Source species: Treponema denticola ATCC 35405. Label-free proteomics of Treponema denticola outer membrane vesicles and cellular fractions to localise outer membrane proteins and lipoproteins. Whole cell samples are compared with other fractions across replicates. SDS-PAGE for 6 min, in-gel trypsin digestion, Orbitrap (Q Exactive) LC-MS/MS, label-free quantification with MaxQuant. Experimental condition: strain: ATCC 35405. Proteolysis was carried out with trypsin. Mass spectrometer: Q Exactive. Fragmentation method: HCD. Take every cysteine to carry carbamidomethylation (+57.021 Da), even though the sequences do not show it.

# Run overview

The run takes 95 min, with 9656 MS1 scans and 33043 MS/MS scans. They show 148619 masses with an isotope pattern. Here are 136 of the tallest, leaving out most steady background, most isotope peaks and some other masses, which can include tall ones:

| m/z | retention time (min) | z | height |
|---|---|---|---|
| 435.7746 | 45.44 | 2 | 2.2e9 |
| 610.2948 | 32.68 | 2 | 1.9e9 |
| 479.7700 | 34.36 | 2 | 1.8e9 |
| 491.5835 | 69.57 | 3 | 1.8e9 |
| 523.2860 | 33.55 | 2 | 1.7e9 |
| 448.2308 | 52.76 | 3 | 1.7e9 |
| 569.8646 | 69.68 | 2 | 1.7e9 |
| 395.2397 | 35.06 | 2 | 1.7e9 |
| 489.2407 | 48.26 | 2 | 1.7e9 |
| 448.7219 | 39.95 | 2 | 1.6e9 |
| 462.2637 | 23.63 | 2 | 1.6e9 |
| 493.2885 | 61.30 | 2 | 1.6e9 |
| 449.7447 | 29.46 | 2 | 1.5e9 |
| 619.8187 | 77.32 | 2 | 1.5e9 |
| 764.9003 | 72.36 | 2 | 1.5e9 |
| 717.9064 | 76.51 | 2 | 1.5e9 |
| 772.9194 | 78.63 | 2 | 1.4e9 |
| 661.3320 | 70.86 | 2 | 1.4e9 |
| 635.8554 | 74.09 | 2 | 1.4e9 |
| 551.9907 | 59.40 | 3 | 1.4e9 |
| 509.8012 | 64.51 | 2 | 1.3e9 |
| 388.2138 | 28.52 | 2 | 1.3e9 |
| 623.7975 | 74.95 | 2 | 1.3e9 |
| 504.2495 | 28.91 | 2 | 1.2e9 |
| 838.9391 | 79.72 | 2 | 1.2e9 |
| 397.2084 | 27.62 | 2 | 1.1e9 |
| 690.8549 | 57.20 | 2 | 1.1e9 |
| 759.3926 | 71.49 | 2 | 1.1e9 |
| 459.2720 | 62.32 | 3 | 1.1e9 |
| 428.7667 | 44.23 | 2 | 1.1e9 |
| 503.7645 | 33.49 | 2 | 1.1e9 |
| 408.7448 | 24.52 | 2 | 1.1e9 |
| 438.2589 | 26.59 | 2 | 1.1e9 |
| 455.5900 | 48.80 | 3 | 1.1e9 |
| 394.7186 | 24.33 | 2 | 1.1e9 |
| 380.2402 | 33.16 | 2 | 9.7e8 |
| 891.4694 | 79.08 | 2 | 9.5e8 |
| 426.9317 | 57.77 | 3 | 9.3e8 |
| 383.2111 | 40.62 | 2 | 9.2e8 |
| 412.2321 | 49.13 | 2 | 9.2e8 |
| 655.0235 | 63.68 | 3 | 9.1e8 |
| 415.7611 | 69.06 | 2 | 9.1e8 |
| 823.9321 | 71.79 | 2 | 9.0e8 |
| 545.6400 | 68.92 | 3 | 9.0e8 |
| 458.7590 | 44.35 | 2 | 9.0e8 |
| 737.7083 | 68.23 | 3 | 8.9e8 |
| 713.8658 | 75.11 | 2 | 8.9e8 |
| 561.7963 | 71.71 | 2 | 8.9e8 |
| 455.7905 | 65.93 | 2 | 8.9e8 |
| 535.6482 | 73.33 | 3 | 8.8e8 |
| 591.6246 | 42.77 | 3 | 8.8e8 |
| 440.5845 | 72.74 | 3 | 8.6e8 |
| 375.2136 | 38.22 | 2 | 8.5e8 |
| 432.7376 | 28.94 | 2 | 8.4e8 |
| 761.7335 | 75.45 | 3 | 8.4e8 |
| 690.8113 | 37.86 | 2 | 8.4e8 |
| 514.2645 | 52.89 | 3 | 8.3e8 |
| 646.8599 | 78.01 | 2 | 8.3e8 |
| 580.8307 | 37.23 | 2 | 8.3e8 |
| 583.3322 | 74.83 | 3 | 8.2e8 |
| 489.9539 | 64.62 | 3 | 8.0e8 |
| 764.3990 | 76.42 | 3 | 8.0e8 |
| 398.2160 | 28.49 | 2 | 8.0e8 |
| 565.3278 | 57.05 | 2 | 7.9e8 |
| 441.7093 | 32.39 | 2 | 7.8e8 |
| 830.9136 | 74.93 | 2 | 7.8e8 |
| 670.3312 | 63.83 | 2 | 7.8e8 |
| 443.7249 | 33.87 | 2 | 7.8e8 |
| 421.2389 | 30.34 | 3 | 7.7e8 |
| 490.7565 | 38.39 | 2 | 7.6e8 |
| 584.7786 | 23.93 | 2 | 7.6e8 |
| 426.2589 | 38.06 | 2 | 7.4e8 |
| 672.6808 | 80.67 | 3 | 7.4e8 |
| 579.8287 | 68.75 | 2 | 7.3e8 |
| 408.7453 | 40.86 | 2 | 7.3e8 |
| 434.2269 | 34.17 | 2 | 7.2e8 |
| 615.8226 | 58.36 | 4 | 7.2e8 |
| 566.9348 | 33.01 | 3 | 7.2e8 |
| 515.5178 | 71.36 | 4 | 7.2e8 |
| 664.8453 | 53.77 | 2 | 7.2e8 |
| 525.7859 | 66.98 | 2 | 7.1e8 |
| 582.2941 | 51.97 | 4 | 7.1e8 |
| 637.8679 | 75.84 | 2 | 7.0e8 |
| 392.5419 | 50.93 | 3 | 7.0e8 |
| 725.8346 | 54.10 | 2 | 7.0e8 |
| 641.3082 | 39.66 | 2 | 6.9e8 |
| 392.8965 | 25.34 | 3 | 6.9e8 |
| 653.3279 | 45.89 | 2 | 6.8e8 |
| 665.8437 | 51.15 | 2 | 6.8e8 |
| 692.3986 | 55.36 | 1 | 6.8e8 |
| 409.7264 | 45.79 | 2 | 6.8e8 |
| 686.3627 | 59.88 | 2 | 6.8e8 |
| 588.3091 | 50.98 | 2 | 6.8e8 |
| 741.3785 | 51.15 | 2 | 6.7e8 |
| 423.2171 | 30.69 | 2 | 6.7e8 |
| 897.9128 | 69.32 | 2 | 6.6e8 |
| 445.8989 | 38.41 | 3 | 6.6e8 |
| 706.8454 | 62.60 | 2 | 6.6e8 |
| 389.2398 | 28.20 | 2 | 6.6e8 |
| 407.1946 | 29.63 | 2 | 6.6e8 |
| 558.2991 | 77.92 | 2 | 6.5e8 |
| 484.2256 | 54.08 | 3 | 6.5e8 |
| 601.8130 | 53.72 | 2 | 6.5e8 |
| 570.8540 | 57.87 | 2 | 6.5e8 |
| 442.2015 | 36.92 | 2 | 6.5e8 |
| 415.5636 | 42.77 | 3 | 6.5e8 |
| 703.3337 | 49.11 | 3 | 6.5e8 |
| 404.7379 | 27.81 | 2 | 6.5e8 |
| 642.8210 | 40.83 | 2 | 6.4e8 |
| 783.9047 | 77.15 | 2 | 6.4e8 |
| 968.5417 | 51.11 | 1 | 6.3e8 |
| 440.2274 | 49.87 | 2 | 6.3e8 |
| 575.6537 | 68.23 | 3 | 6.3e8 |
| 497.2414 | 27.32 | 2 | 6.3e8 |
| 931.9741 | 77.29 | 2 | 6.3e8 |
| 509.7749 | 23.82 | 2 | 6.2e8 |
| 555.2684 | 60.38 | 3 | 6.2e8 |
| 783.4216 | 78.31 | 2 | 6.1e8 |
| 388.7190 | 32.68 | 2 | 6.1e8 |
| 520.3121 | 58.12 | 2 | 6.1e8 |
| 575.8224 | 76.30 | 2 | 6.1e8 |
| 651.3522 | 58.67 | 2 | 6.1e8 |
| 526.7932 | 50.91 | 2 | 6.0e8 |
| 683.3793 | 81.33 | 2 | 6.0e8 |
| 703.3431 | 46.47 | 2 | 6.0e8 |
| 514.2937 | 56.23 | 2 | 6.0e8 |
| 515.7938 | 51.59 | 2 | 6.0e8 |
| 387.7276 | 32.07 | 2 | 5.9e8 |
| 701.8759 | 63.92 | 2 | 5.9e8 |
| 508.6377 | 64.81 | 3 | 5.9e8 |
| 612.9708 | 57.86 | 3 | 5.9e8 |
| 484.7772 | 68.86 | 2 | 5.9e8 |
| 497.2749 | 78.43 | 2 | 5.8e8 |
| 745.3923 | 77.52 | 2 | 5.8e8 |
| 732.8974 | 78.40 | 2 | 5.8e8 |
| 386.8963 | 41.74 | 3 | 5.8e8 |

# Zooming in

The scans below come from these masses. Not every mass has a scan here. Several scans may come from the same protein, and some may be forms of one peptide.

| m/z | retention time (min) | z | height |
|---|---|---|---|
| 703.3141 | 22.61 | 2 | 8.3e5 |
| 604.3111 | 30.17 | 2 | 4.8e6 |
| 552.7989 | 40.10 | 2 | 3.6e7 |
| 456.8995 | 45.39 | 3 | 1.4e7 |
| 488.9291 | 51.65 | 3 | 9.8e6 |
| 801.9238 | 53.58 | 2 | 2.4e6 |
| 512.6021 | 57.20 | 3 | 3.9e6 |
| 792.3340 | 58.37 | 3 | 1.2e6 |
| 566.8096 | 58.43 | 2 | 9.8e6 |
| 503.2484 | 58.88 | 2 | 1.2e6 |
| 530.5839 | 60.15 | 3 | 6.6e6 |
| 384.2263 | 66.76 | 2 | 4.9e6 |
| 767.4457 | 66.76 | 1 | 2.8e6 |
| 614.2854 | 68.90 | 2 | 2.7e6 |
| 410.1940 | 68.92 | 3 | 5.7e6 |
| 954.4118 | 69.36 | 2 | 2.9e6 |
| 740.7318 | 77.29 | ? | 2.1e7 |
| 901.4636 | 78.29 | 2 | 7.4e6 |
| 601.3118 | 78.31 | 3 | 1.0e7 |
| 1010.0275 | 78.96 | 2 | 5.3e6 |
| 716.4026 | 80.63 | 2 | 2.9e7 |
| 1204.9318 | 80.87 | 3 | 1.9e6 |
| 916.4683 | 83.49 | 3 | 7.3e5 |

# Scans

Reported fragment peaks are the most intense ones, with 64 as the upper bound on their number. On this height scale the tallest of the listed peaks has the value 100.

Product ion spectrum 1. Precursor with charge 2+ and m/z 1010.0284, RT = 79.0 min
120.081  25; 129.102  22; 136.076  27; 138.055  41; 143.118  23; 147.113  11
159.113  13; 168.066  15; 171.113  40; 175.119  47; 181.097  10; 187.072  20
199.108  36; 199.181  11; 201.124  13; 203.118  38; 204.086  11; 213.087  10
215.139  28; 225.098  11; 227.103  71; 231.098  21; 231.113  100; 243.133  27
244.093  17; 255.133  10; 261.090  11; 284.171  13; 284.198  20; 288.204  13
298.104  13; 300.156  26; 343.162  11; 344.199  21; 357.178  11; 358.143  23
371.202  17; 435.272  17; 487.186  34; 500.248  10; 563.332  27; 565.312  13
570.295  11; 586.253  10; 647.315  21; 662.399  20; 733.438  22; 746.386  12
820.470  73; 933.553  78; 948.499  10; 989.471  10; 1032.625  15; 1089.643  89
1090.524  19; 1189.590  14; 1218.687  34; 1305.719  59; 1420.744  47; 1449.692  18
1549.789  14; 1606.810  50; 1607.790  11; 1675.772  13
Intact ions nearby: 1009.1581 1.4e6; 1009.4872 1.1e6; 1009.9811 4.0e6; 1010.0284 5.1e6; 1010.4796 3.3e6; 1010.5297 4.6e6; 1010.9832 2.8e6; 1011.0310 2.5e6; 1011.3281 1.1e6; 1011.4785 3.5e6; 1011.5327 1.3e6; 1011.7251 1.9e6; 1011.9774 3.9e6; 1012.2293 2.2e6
Peptide matches: {"LGLEGEDSEGVISAVQFLR": 0.99}
From: Pyridine nucleotide-disulphide oxidoreductase family protein (TDE_1594, Q73MB5)
Marked peaks: 120.081: immonium F; 143.118: a(2)+; 171.113: b(2)+; 175.119: y(1)+; 187.072: internal EG; 201.124: internal IS; 215.139: internal LE-CO; 243.133: internal LE; 284.198: b(3)+; 288.204: y(2)+; 300.156: internal GLE; 357.178: internal GLEG; 435.272: y(3)+; 563.332: y(4)+; 662.399: y(5)+; 733.438: y(6)+; 820.470: y(7)+; 933.553: y(8)+; 1032.625: y(9)+; 1089.643: y(10)+; 1218.687: y(11)+; 1305.719: y(12)+; 1420.744: y(13)+; 1549.789: y(14)+; 1606.810: y(15)+

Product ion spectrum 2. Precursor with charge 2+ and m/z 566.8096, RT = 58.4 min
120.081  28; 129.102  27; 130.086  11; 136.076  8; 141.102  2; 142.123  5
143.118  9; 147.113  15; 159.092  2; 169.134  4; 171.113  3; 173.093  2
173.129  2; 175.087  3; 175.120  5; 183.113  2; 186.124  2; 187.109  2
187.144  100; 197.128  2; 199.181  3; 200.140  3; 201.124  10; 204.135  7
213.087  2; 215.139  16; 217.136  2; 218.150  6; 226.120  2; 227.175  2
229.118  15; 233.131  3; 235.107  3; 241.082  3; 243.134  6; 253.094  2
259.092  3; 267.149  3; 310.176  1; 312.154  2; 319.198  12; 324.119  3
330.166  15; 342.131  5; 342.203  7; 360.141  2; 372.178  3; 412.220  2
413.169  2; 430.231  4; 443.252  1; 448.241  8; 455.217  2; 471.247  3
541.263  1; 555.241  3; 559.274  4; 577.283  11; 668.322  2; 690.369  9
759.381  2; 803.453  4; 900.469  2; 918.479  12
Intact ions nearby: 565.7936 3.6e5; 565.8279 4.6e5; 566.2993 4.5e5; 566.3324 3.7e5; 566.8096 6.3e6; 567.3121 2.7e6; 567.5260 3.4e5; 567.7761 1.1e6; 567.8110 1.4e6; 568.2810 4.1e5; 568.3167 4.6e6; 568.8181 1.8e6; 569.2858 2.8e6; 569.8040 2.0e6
Peptide matches: {"TLDLIEETAK": 0.99}
From: Pyridine nucleotide-disulphide oxidoreductase family protein (TDE_1594, Q73MB5)
Marked peaks: 129.102: y(1)-H2O+; 130.086: y(1)-NH3+; 147.113: y(1)+; 173.093: internal TA; 187.144: a(2)+; 197.128: b(2)-H2O+; 199.181: internal LI-CO; 200.140: y(2)-H2O+; 201.124: y(2)-NH3+; 215.139: b(2)+; 218.150: y(2)+; 227.175: internal LI; 229.118: internal LD; 241.082: internal EE-H2O; 243.134: internal IE; 259.092: internal EE; 312.154: b(3)-H2O+; 319.198: y(3)+; 330.166: b(3)+; 342.131: internal EET-H2O; 342.203: internal LDL; 360.141: internal EET; 372.178: internal IEE; 430.231: y(4)-H2O+; 443.252: b(4)+; 448.241: y(4)+; 471.247: internal DLIE; 559.274: y(5)-H2O+; 577.283: y(5)+; 690.369: y(6)+; 803.453: y(7)+; 900.469: y(8)-H2O+; 918.479: y(8)+

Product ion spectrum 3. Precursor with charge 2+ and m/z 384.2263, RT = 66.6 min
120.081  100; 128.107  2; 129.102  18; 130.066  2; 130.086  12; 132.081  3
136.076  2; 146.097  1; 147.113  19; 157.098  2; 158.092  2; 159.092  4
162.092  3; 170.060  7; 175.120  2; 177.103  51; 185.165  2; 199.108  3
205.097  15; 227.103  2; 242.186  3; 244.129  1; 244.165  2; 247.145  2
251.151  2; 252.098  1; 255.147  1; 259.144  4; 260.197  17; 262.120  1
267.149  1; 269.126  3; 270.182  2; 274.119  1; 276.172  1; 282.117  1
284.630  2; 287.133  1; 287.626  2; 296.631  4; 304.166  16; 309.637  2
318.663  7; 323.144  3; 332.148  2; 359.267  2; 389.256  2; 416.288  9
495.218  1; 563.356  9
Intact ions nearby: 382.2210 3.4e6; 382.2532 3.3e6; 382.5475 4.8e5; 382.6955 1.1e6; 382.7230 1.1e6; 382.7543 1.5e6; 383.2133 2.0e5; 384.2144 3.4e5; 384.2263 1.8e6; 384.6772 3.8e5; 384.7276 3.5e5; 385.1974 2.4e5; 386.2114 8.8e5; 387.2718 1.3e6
Peptide matches: {"GFFGVIK": 0.98}
From: AAA-ATPase-like domain-containing protein (TDE_2519, Q73JW8)
Marked peaks: 120.081: immonium F; 129.102: y(1)-H2O+; 130.086: y(1)-NH3+; 147.113: y(1)+; 157.098: internal GV; 177.103: a(2)+; 205.097: b(2)+; 242.186: y(2)-H2O+; 260.197: y(2)+; 270.182: internal GVI; 304.166: internal FGV; 359.267: y(3)+; 416.288: y(4)+; 563.356: y(5)+

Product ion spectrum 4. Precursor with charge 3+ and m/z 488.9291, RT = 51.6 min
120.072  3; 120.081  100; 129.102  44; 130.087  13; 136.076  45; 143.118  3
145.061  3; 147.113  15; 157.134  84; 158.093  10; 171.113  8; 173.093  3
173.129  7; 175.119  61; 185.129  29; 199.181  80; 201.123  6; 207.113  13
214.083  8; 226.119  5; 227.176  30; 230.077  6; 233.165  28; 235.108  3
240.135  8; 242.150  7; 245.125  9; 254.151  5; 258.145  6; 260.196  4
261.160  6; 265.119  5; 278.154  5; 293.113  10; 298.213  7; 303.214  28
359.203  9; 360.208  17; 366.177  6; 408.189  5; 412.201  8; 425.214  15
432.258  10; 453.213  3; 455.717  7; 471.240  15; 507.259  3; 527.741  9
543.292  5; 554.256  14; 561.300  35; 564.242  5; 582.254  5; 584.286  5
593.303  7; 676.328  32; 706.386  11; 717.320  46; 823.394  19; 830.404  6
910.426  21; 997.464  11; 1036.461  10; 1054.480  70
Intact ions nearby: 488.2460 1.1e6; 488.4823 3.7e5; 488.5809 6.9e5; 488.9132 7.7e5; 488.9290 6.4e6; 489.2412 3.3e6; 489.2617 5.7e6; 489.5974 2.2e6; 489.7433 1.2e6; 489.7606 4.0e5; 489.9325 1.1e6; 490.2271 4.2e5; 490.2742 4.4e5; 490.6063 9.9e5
Peptide matches: {"IIAIGSSFDEEKR": 0.99}
From: AAA-ATPase-like domain-containing protein (TDE_2519, Q73JW8)
Marked peaks: 120.081: immonium F; 143.118: internal IG-CO; 145.061: internal GS; 157.134: internal IA-CO; 158.093: y(1)-NH3+; 171.113: internal IG; 175.119: y(1)+; 185.129: internal IA; 199.181: a(2)+; 207.113: internal SF-CO; 227.176: b(2)+; 235.108: internal SF; 240.135: internal EK-H2O; 242.150: internal AIG; 258.145: internal EK; 298.213: b(3)+; 303.214: y(2)+; 412.201: y(6)++; 432.258: y(3)+; 455.717: y(7)++; 527.741: y(9)++; 543.292: y(4)-H2O+; 561.300: y(4)+; 584.286: y(10)++; 676.328: y(5)+; 823.394: y(6)+; 910.426: y(7)+; 997.464: y(8)+; 1036.461: y(9)-H2O+; 1054.480: y(9)+
Another precursor seems to contribute: FLYEYSR (2+), giving 261.160: b(2)+; 425.214: y(3)+; 554.256: y(4)+; 717.320: y(5)+; 830.404: y(6)+

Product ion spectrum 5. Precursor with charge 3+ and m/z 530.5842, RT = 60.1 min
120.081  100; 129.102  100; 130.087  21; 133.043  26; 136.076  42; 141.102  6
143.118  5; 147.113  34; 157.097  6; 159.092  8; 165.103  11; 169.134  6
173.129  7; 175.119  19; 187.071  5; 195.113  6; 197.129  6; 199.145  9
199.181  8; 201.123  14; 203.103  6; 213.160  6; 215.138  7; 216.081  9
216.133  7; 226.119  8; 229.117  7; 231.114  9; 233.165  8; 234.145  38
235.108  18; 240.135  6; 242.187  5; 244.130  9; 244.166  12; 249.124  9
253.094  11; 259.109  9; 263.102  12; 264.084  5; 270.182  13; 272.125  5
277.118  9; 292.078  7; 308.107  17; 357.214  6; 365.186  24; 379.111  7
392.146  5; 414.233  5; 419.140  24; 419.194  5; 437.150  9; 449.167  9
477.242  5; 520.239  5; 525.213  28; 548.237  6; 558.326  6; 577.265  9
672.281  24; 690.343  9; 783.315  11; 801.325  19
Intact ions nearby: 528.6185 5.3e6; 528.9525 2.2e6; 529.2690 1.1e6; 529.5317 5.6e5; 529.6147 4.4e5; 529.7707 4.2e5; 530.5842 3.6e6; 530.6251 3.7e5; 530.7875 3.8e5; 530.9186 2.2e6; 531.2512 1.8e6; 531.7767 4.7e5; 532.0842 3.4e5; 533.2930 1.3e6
Peptide matches: {"IKDFEGVEFCMSK": 0.99}
From: Pyridine nucleotide-disulphide oxidoreductase family protein (TDE_1594, Q73MB5)
Marked peaks: 120.081: immonium F; 129.102: y(1)-H2O+; 130.087: y(1)-NH3+; 133.043: immonium C(cam); 147.113: y(1)+; 216.133: y(2)-H2O+; 234.145: y(2)+; 242.187: b(2)+; 244.130: b(4)-NH3++; 357.214: b(3)+; 365.186: y(3)+; 379.111: internal CMS; 392.146: internal DFE; 419.140: internal EFC-H2O; 437.150: internal EFC; 449.167: internal DFEG; 520.239: internal KDFE; 525.213: y(4)+; 672.281: y(5)+; 690.343: b(6)+; 783.315: y(6)-H2O+; 801.325: y(6)+

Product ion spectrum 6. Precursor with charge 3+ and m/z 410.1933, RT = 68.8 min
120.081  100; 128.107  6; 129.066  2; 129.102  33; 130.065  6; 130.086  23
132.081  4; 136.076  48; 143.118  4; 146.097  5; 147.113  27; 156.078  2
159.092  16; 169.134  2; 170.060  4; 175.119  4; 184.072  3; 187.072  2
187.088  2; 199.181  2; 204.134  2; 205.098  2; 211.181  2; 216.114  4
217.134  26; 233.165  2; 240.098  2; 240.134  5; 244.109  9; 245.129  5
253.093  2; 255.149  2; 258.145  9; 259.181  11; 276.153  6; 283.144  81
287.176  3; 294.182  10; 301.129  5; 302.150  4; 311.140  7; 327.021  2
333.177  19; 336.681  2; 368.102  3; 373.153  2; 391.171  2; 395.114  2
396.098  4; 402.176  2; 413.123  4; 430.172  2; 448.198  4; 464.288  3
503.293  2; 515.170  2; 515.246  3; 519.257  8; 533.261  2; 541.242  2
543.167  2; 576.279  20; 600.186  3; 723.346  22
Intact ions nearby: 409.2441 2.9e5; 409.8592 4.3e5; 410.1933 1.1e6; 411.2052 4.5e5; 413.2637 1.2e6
Peptide matches: {"CDHFGFGIFK selected as M+1": 0.80, "anything else": 0.20}
From: Pyridine nucleotide-disulphide oxidoreductase family protein (TDE_1594, Q73MB5), if the peptide is right
Marked peaks: 120.081: immonium F; 129.102: y(1)-H2O+; 130.086: y(1)-NH3+; 147.113: y(1)+; 204.134: y(3)++; 294.182: y(2)+; 395.114: b(3)-H2O+; 413.123: b(3)+; 464.288: y(4)+

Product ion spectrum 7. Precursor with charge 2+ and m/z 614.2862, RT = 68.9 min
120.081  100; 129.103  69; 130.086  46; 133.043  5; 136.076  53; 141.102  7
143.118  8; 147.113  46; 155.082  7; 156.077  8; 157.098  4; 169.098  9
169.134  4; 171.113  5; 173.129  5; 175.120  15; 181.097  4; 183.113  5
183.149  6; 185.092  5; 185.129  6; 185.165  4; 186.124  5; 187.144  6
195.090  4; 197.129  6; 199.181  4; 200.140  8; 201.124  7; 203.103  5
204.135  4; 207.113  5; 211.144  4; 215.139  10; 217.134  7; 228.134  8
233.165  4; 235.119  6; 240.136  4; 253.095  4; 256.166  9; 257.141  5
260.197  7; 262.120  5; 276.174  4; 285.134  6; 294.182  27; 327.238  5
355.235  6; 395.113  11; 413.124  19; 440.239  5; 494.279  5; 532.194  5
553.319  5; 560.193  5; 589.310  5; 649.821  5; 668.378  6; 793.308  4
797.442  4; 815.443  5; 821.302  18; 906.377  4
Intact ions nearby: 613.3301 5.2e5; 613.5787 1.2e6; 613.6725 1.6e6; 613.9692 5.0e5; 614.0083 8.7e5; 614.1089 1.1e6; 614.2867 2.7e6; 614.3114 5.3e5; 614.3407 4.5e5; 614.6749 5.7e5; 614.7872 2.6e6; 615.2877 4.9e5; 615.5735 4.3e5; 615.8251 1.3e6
Peptide matches: {"CDHFGFGIFK": 0.99}
From: Pyridine nucleotide-disulphide oxidoreductase family protein (TDE_1594, Q73MB5)
Marked peaks: 120.081: immonium F; 129.103: y(1)-H2O+; 130.086: y(1)-NH3+; 133.043: a(1)+; 143.118: internal GI-CO; 147.113: y(1)+; 171.113: internal GI; 253.095: internal DH; 257.141: internal HF-CO; 262.120: internal GFG; 285.134: internal HF; 294.182: y(2)+; 395.113: b(3)-H2O+; 413.124: b(3)+; 560.193: b(4)+; 668.378: y(6)+; 793.308: a(7)+; 815.443: y(7)+; 821.302: b(7)+

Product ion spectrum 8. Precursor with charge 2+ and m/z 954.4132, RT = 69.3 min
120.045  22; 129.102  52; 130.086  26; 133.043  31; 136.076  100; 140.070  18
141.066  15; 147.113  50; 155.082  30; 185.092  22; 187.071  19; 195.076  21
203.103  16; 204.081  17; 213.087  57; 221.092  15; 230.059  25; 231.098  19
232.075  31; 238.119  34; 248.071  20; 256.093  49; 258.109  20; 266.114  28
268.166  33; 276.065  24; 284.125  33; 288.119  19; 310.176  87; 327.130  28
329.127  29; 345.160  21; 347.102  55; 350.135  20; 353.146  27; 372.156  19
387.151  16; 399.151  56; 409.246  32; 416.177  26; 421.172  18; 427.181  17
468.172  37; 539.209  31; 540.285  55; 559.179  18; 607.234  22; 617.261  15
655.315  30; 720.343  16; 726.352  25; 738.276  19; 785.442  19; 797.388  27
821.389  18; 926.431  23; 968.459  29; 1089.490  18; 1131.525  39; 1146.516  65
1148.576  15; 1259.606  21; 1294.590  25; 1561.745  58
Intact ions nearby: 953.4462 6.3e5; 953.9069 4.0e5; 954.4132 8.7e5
Peptide matches: {"ETADCALGYEAADMVYK selected as M+1": 0.99}
From: Pyridine nucleotide-disulphide oxidoreductase family protein (TDE_1594, Q73MB5)
Marked peaks: 129.102: y(1)-H2O+; 130.086: y(1)-NH3+; 133.043: immonium C(cam); 136.076: immonium Y; 147.113: y(1)+; 203.103: a(2)+; 213.087: b(2)-H2O+; 231.098: b(2)+; 258.109: internal AAD; 284.125: b(3)-H2O+; 288.119: internal TAD; 310.176: y(2)+; 345.160: internal CAL; 347.102: internal ADC; 350.135: internal GYE; 387.151: internal EAAD; 399.151: b(4)-H2O+; 409.246: y(3)+; 421.172: internal GYEA; 540.285: y(4)+; 559.179: b(5)-H2O+; 655.315: y(5)+; 726.352: y(6)+; 797.388: y(7)+; 926.431: y(8)+; 1089.490: y(9)+; 1146.516: y(10)+; 1259.606: y(11)+

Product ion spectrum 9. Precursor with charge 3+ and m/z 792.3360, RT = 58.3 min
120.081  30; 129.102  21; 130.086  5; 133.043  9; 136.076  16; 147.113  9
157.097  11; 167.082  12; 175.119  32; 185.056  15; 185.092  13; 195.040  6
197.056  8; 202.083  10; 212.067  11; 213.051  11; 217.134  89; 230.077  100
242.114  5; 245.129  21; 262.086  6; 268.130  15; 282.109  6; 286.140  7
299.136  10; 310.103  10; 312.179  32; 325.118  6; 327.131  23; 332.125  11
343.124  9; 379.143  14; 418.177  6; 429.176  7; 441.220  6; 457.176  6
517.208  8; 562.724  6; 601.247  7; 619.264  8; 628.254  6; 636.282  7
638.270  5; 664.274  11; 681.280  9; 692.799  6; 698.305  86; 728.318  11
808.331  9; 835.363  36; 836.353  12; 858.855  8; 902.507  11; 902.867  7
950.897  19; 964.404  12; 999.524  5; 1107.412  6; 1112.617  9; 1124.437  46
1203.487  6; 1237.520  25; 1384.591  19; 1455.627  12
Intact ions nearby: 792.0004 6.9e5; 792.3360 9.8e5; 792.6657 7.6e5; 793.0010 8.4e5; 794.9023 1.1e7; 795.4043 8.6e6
Peptide matches: {"DNPFPSTCAFICEHPCEHR selected as M+1": 0.99}
From: Pyridine nucleotide-disulphide oxidoreductase family protein (TDE_1594, Q73MB5)
Marked peaks: 120.081: immonium F; 133.043: immonium C(cam); 157.097: internal PS-CO; 167.082: internal PS-H2O; 175.119: y(1)+; 185.092: internal PS; 202.083: a(2)+; 212.067: b(2)-H2O+; 213.051: b(2)-NH3+; 217.134: internal PF-CO; 230.077: b(2)+; 245.129: internal PF; 262.086: internal TC; 268.130: internal PST-H2O; 286.140: internal PST; 299.136: a(3)+; 310.103: b(3)-NH3+; 312.179: y(2)+; 327.131: b(3)+; 379.143: internal CAF; 441.220: y(3)+; 457.176: b(4)-NH3+; 517.208: internal PSTCA; 562.724: y(8)++; 601.247: y(4)+; 619.264: y(9)++; 664.274: internal PSTCAF; 681.280: y(5)-NH3+; 692.799: y(10)++; 698.305: y(5)+; 728.318: y(11)++; 808.331: y(12)++; 835.363: y(6)+; 858.855: y(13)++; 950.897: y(15)++; 964.404: y(7)+; 1107.412: y(8)-NH3+; 1124.437: y(8)+; 1237.520: y(9)+; 1384.591: y(10)+; 1455.627: y(11)+

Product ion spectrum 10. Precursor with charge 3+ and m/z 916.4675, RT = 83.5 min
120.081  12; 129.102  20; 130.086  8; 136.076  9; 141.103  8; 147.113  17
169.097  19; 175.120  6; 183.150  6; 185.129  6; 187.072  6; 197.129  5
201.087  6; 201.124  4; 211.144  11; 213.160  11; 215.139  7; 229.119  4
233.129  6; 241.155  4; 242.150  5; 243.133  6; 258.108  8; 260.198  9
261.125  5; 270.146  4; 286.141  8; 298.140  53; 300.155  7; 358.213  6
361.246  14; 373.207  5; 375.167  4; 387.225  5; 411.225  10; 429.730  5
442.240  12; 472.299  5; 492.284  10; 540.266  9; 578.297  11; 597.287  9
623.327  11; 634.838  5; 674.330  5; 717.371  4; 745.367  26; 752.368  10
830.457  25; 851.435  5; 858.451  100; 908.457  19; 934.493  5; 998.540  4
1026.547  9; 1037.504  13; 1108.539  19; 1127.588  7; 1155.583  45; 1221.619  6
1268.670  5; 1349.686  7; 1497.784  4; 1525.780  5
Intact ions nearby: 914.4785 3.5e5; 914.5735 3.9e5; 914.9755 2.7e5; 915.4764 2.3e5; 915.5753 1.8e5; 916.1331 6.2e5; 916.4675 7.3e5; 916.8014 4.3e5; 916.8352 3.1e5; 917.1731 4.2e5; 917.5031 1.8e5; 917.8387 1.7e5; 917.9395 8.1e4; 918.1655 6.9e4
Peptide matches: {"RVADMTALPAEIEGALAEGVEMMTLK selected as M+1": 0.99}
From: Pyridine nucleotide-disulphide oxidoreductase family protein (TDE_1594, Q73MB5)
Marked peaks: 129.102: y(1)-H2O+; 130.086: y(1)-NH3+; 141.103: internal PA-CO; 147.113: y(1)+; 169.097: internal PA; 183.150: internal LP-CO; 185.129: internal AL; 187.072: internal AD; 197.129: internal TL-H2O; 201.087: internal AE; 201.124: internal VE-CO; 211.144: internal LP; 215.139: internal TL; 229.119: internal VE; 242.150: internal GAL; 243.133: internal EI; 258.108: internal EGA; 260.198: y(2)+; 286.141: internal VAD; 298.140: internal PAE; 300.155: internal IEG; 361.246: y(3)+; 411.225: internal LPAE; 429.730: b(8)++; 442.240: b(4)+; 492.284: y(4)+; 540.266: internal PAEIE; 578.297: b(11)++; 597.287: internal PAEIEG; 623.327: y(5)+; 634.838: b(12)++; 674.330: b(6)+; 717.371: a(7)+; 745.367: b(7)+; 752.368: y(6)+; 830.457: a(8)+; 851.435: y(7)+; 858.451: b(8)+; 908.457: y(8)+; 998.540: a(10)+; 1026.547: b(10)+; 1037.504: y(9)+; 1108.539: y(10)+; 1127.588: a(11)+; 1155.583: b(11)+; 1221.619: y(11)+; 1268.670: b(12)+; 1349.686: y(13)+; 1497.784: a(15)+; 1525.780: b(15)+

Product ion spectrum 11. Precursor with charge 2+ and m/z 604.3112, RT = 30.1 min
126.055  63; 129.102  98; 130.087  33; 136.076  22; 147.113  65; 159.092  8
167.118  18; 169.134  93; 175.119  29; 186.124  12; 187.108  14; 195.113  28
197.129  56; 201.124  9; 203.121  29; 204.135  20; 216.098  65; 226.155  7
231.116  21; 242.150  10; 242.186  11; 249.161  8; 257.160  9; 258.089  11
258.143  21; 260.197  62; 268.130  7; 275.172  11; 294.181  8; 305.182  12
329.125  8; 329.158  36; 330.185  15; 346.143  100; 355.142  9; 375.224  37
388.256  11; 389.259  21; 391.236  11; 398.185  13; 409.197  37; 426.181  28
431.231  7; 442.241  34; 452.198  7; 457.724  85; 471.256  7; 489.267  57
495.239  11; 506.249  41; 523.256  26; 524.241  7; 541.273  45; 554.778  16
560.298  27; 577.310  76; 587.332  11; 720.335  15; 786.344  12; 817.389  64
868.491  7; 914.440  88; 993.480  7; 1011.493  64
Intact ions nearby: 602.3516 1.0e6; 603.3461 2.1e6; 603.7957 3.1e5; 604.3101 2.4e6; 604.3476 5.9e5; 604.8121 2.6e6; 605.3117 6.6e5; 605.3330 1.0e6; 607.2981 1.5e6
Peptide matches: {"VPPPPCAPSTGK": 0.99}
From: Pyridine nucleotide-disulphide oxidoreductase family protein (TDE_1594, Q73MB5)
Marked peaks: 129.102: y(1)-H2O+; 130.087: y(1)-NH3+; 147.113: y(1)+; 167.118: internal PP-CO; 169.134: a(2)+; 186.124: y(2)-H2O+; 187.108: y(2)-NH3+; 195.113: internal PP; 197.129: b(2)+; 204.135: y(2)+; 258.089: internal PC; 294.181: b(3)+; 305.182: y(3)+; 329.125: internal PCA; 355.142: internal PPC; 391.236: b(4)+; 409.197: y(8)++; 426.181: internal PPCA; 452.198: internal PPPC; 457.724: y(9)++; 471.256: y(5)-H2O+; 489.267: y(5)+; 506.249: y(10)++; 554.778: y(11)++; 720.335: y(7)+; 817.389: y(8)+; 914.440: y(9)+; 993.480: y(10)-H2O+; 1011.493: y(10)+

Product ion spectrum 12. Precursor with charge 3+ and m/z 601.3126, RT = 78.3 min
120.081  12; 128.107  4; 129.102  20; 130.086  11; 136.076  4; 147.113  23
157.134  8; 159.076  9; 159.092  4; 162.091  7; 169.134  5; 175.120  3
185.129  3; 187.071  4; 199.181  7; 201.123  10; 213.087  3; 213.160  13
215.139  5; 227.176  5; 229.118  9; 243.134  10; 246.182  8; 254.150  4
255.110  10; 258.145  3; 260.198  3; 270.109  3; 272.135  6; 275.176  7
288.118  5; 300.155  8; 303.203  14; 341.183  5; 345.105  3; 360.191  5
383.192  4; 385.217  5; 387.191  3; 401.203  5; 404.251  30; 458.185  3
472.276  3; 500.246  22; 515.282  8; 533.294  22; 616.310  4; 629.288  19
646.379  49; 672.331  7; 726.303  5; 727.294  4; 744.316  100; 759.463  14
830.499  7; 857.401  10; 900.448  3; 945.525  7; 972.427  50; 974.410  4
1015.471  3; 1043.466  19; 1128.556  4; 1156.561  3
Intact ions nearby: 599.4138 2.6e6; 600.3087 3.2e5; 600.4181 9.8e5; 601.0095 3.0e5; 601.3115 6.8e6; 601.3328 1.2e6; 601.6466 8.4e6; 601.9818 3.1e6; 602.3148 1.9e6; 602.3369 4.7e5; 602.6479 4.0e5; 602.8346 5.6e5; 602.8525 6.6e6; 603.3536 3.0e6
Peptide matches: {"DRLDEDIDAILETGVK": 0.99}
From: Pyridine nucleotide-disulphide oxidoreductase family protein (TDE_1594, Q73MB5)
Marked peaks: 129.102: y(1)-H2O+; 130.086: y(1)-NH3+; 147.113: y(1)+; 157.134: internal AI-CO; 159.076: internal TG; 185.129: internal AI; 187.071: internal DA; 199.181: internal IL-CO; 201.123: internal LD-CO; 215.139: internal LE-CO; 227.176: internal IL; 229.118: internal LD; 243.134: internal LE; 246.182: y(2)+; 255.110: b(2)-NH3+; 258.145: y(5)-H2O++; 270.109: internal ETG-H2O; 272.135: b(2)+; 288.118: internal ETG; 300.155: internal IDA; 303.203: y(3)+; 385.217: b(3)+; 401.203: internal LETG; 404.251: y(4)+; 500.246: b(4)+; 515.282: y(5)-H2O+; 533.294: y(5)+; 629.288: b(5)+; 646.379: y(6)+; 726.303: b(6)-H2O+; 727.294: b(6)-NH3+; 744.316: b(6)+; 759.463: y(7)+; 830.499: y(8)+; 857.401: b(7)+; 945.525: y(9)+; 972.427: b(8)+; 1015.471: a(9)+; 1043.466: b(9)+

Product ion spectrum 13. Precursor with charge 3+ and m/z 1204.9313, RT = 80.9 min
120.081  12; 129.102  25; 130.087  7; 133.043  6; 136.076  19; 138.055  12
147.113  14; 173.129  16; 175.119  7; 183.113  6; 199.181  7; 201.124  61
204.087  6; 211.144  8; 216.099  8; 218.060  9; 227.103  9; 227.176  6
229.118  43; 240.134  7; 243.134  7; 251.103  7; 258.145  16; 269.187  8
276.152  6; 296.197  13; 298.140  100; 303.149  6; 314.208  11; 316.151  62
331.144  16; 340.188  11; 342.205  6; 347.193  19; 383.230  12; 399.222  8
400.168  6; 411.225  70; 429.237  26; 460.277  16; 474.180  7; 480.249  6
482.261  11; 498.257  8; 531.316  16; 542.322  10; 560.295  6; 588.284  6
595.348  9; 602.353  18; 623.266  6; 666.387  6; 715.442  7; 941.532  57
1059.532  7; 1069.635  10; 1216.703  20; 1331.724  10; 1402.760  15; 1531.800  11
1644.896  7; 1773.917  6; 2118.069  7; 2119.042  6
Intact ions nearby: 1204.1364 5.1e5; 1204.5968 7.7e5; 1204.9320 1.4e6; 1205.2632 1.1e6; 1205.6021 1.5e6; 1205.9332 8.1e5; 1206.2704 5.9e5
Peptide matches: {"DLSLLSDYSGICGISQEELEADFKPEIAALAEK selected as M+1": 0.99}
From: AAA-ATPase-like domain-containing protein (TDE_2519, Q73JW8)
Marked peaks: 120.081: immonium F; 129.102: y(1)-H2O+; 130.087: y(1)-NH3+; 133.043: immonium C(cam); 136.076: immonium Y; 147.113: y(1)+; 199.181: internal LL-CO; 201.124: a(2)+; 216.099: internal SQ; 218.060: internal CG; 227.103: internal PE; 227.176: internal LL; 229.118: b(2)+; 243.134: internal EL; 251.103: internal YS; 258.145: y(2)-H2O+; 276.152: y(2)+; 296.197: internal LSL-H2O; 298.140: b(3)-H2O+; 314.208: internal LSL; 316.151: b(3)+; 331.144: internal GIC; 340.188: internal PEI; 347.193: y(3)+; 411.225: b(4)-H2O+; 429.237: b(4)+; 460.277: y(4)+; 482.261: internal PEIAA; 531.316: y(5)+; 542.322: b(5)+; 595.348: internal PEIAAL; 602.353: y(6)+; 715.442: y(7)+; 941.532: y(9)+; 1059.532: y(19)++; 1069.635: y(10)+; 1216.703: y(11)+; 1331.724: y(12)+; 1402.760: y(13)+; 1531.800: y(14)+; 1644.896: y(15)+; 1773.917: y(16)+; 2118.069: y(19)+

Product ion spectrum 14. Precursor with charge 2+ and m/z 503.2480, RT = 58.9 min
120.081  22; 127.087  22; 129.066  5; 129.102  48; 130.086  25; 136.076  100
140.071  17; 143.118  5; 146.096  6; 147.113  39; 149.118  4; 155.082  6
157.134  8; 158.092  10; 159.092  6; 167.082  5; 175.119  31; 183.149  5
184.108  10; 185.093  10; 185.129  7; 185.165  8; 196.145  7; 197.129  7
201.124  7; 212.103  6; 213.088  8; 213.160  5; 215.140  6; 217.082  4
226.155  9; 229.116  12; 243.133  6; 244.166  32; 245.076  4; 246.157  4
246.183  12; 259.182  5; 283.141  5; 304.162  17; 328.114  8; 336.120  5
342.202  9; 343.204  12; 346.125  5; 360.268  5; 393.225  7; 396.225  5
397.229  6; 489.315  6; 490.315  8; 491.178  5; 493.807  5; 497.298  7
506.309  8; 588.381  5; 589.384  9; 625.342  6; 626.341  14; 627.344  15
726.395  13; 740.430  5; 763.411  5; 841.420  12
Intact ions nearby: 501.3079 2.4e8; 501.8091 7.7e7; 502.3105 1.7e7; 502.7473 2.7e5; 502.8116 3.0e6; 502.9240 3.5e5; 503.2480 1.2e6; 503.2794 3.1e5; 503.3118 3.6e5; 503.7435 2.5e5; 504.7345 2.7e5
Peptide matches: {"YDGYLFAR selected as M+1": 0.99}
From: AAA-ATPase-like domain-containing protein (TDE_2519, Q73JW8)
Marked peaks: 120.081: immonium F; 136.076: immonium Y; 158.092: y(1)-NH3+; 175.119: y(1)+; 246.157: y(2)+; 336.120: b(3)+; 393.225: y(3)+; 506.309: y(4)+; 726.395: y(6)+; 841.420: y(7)+

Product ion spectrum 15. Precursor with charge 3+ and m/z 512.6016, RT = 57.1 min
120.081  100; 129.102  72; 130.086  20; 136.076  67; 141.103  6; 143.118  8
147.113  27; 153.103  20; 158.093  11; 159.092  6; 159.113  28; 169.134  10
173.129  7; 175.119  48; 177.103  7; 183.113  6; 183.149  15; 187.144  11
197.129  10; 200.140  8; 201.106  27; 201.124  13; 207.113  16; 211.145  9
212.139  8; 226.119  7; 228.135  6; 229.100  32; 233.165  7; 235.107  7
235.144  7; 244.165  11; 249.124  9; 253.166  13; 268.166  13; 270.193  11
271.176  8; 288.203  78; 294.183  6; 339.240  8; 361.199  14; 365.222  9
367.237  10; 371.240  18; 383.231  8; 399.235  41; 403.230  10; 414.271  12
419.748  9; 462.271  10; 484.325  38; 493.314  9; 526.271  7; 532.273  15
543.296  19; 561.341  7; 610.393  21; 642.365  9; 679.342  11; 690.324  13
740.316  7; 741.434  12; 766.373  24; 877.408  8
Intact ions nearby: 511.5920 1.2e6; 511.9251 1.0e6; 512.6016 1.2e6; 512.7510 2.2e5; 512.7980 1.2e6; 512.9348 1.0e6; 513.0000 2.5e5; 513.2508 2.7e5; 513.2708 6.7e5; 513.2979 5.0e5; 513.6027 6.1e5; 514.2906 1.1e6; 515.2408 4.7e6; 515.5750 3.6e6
Peptide matches: {"KM(+15.99)PIGVQSFEDLR": 0.99}
From: AAA-ATPase-like domain-containing protein (TDE_2519, Q73JW8)
Marked peaks: 120.081: immonium F; 158.093: y(1)-NH3+; 175.119: y(1)+; 212.139: b(2)-CH4SO+; 268.166: internal PIG; 270.193: y(2)-H2O+; 271.176: y(2)-NH3+; 288.203: y(2)+; 367.237: internal PIGV; 403.230: y(3)+; 526.271: b(5)-NH3+; 532.273: y(4)+; 543.296: b(5)+; 642.365: b(6)+; 679.342: y(5)+; 766.373: y(6)+; 877.408: y(7)-NH3+

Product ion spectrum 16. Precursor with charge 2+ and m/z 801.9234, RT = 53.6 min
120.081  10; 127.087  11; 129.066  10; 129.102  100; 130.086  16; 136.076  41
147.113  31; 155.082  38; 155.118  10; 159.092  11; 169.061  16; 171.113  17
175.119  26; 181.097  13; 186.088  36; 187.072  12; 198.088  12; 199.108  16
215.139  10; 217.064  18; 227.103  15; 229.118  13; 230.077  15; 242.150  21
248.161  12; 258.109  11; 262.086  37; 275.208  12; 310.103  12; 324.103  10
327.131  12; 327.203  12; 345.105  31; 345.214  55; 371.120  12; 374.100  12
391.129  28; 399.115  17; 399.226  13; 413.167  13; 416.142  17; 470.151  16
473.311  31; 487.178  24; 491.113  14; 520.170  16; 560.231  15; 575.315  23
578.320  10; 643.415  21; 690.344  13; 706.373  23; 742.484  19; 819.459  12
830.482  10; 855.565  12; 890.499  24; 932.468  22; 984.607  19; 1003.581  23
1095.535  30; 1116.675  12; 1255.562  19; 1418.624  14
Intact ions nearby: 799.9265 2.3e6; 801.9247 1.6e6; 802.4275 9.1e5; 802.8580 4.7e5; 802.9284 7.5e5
Peptide matches: {"DNDAAIIAIGASTDKK": 0.99}
From: Pyridine nucleotide-disulphide oxidoreductase family protein (TDE_1594, Q73MB5)
Marked peaks: 129.102: y(1)-H2O+; 130.086: y(1)-NH3+; 147.113: y(1)+; 230.077: b(2)+; 242.150: internal AIG; 258.109: internal DAA; 275.208: y(2)+; 345.105: b(3)+; 399.115: b(4)-NH3+; 416.142: b(4)+; 470.151: b(5)-NH3+; 487.178: b(5)+; 578.320: y(5)+; 706.373: y(7)+; 819.459: y(8)+; 890.499: y(9)+; 1003.581: y(10)+; 1095.535: b(12)-NH3+; 1116.675: y(11)+

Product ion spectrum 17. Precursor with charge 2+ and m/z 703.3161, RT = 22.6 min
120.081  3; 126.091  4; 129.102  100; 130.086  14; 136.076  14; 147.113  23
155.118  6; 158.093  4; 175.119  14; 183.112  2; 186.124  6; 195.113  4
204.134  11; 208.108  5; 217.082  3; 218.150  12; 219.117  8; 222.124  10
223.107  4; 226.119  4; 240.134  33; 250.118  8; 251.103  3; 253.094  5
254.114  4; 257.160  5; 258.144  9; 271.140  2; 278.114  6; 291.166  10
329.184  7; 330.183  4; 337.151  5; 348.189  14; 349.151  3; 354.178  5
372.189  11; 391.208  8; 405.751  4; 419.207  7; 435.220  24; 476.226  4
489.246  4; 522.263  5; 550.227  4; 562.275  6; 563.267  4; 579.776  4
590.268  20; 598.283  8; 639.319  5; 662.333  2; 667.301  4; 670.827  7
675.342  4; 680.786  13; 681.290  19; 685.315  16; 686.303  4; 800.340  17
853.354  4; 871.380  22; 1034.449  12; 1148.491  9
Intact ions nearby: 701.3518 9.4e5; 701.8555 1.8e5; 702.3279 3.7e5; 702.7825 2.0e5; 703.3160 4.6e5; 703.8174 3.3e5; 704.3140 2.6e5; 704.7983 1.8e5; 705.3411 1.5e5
Peptide matches: {"EKNYADSYSGSGK": 0.99}
From: AAA-ATPase-like domain-containing protein (TDE_2519, Q73JW8)
Marked peaks: 129.102: y(1)-H2O+; 130.086: y(1)-NH3+; 136.076: immonium Y; 147.113: y(1)+; 186.124: y(2)-H2O+; 204.134: y(2)+; 223.107: internal SY-CO; 240.134: b(2)-H2O+; 250.118: internal NY-CO; 251.103: internal SY; 258.144: b(2)+; 278.114: internal NY; 291.166: y(3)+; 348.189: y(4)+; 349.151: internal NYA; 354.178: b(3)-H2O+; 372.189: b(3)+; 435.220: y(5)+; 598.283: y(6)+; 667.301: y(7)-H2O+; 685.315: y(7)+; 800.340: y(8)+; 871.380: y(9)+; 1034.449: y(10)+; 1148.491: y(11)+

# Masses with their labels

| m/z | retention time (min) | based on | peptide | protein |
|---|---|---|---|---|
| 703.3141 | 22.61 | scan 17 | EKNYADSYSGSGK | AAA-ATPase-like domain-containing protein (Q73JW8) |
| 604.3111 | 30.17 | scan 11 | VPPPPCAPSTGK | Pyridine nucleotide-disulphide oxidoreductase family protein (Q73MB5) |
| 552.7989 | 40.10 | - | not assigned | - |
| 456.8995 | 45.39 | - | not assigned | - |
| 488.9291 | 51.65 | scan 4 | IIAIGSSFDEEKR | AAA-ATPase-like domain-containing protein (Q73JW8) |
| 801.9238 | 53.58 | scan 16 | DNDAAIIAIGASTDKK | Pyridine nucleotide-disulphide oxidoreductase family protein (Q73MB5) |
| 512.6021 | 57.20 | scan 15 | KM(+15.99)PIGVQSFEDLR | AAA-ATPase-like domain-containing protein (Q73JW8) |
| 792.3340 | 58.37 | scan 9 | DNPFPSTCAFICEHPCEHR selected as M+1 | Pyridine nucleotide-disulphide oxidoreductase family protein (Q73MB5) |
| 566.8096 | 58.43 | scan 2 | TLDLIEETAK | Pyridine nucleotide-disulphide oxidoreductase family protein (Q73MB5) |
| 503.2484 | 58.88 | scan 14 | YDGYLFAR selected as M+1 | AAA-ATPase-like domain-containing protein (Q73JW8) |
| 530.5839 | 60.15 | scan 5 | IKDFEGVEFCMSK | Pyridine nucleotide-disulphide oxidoreductase family protein (Q73MB5) |
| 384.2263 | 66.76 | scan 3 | GFFGVIK | AAA-ATPase-like domain-containing protein (Q73JW8) |
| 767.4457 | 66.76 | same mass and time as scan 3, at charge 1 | GFFGVIK | AAA-ATPase-like domain-containing protein (Q73JW8) |
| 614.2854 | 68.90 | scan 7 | CDHFGFGIFK | Pyridine nucleotide-disulphide oxidoreductase family protein (Q73MB5) |
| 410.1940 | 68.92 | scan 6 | CDHFGFGIFK selected as M+1 (uncertain) | Pyridine nucleotide-disulphide oxidoreductase family protein (Q73MB5), if the peptide is right |
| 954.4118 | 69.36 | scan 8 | ETADCALGYEAADMVYK selected as M+1 | Pyridine nucleotide-disulphide oxidoreductase family protein (Q73MB5) |
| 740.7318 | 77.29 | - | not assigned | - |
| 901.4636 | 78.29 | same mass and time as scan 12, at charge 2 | DRLDEDIDAILETGVK | Pyridine nucleotide-disulphide oxidoreductase family protein (Q73MB5) |
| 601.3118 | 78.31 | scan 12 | DRLDEDIDAILETGVK | Pyridine nucleotide-disulphide oxidoreductase family protein (Q73MB5) |
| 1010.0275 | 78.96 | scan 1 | LGLEGEDSEGVISAVQFLR | Pyridine nucleotide-disulphide oxidoreductase family protein (Q73MB5) |
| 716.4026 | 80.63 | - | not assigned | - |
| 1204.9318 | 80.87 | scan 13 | DLSLLSDYSGICGISQEELEADFKPEIAALAEK selected as M+1 | AAA-ATPase-like domain-containing protein (Q73JW8) |
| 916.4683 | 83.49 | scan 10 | RVADMTALPAEIEGALAEGVEMMTLK selected as M+1 | Pyridine nucleotide-disulphide oxidoreductase family protein (Q73MB5) |

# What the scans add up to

- Scans 1, 2, 5, 7, 8, 9, 10, 11, 12 and 16: 10 peptides of Pyridine nucleotide-disulphide oxidoreductase family protein (TDE_1594, Q73MB5). These scans cover residues 81-90, 94-110, 170-188, 214-225, 275-290, 309-343, 389-414, 568-580 and 593-602 of its 609 residues. Scan 6 may belong here too.
- Scans 3, 4, 13, 14, 15 and 17: 6 peptides of AAA-ATPase-like domain-containing protein (TDE_2519, Q73JW8). These scans cover residues 6-18, 183-189, 220-252, 268-275, 499-511 and 513-525 of its 536 residues.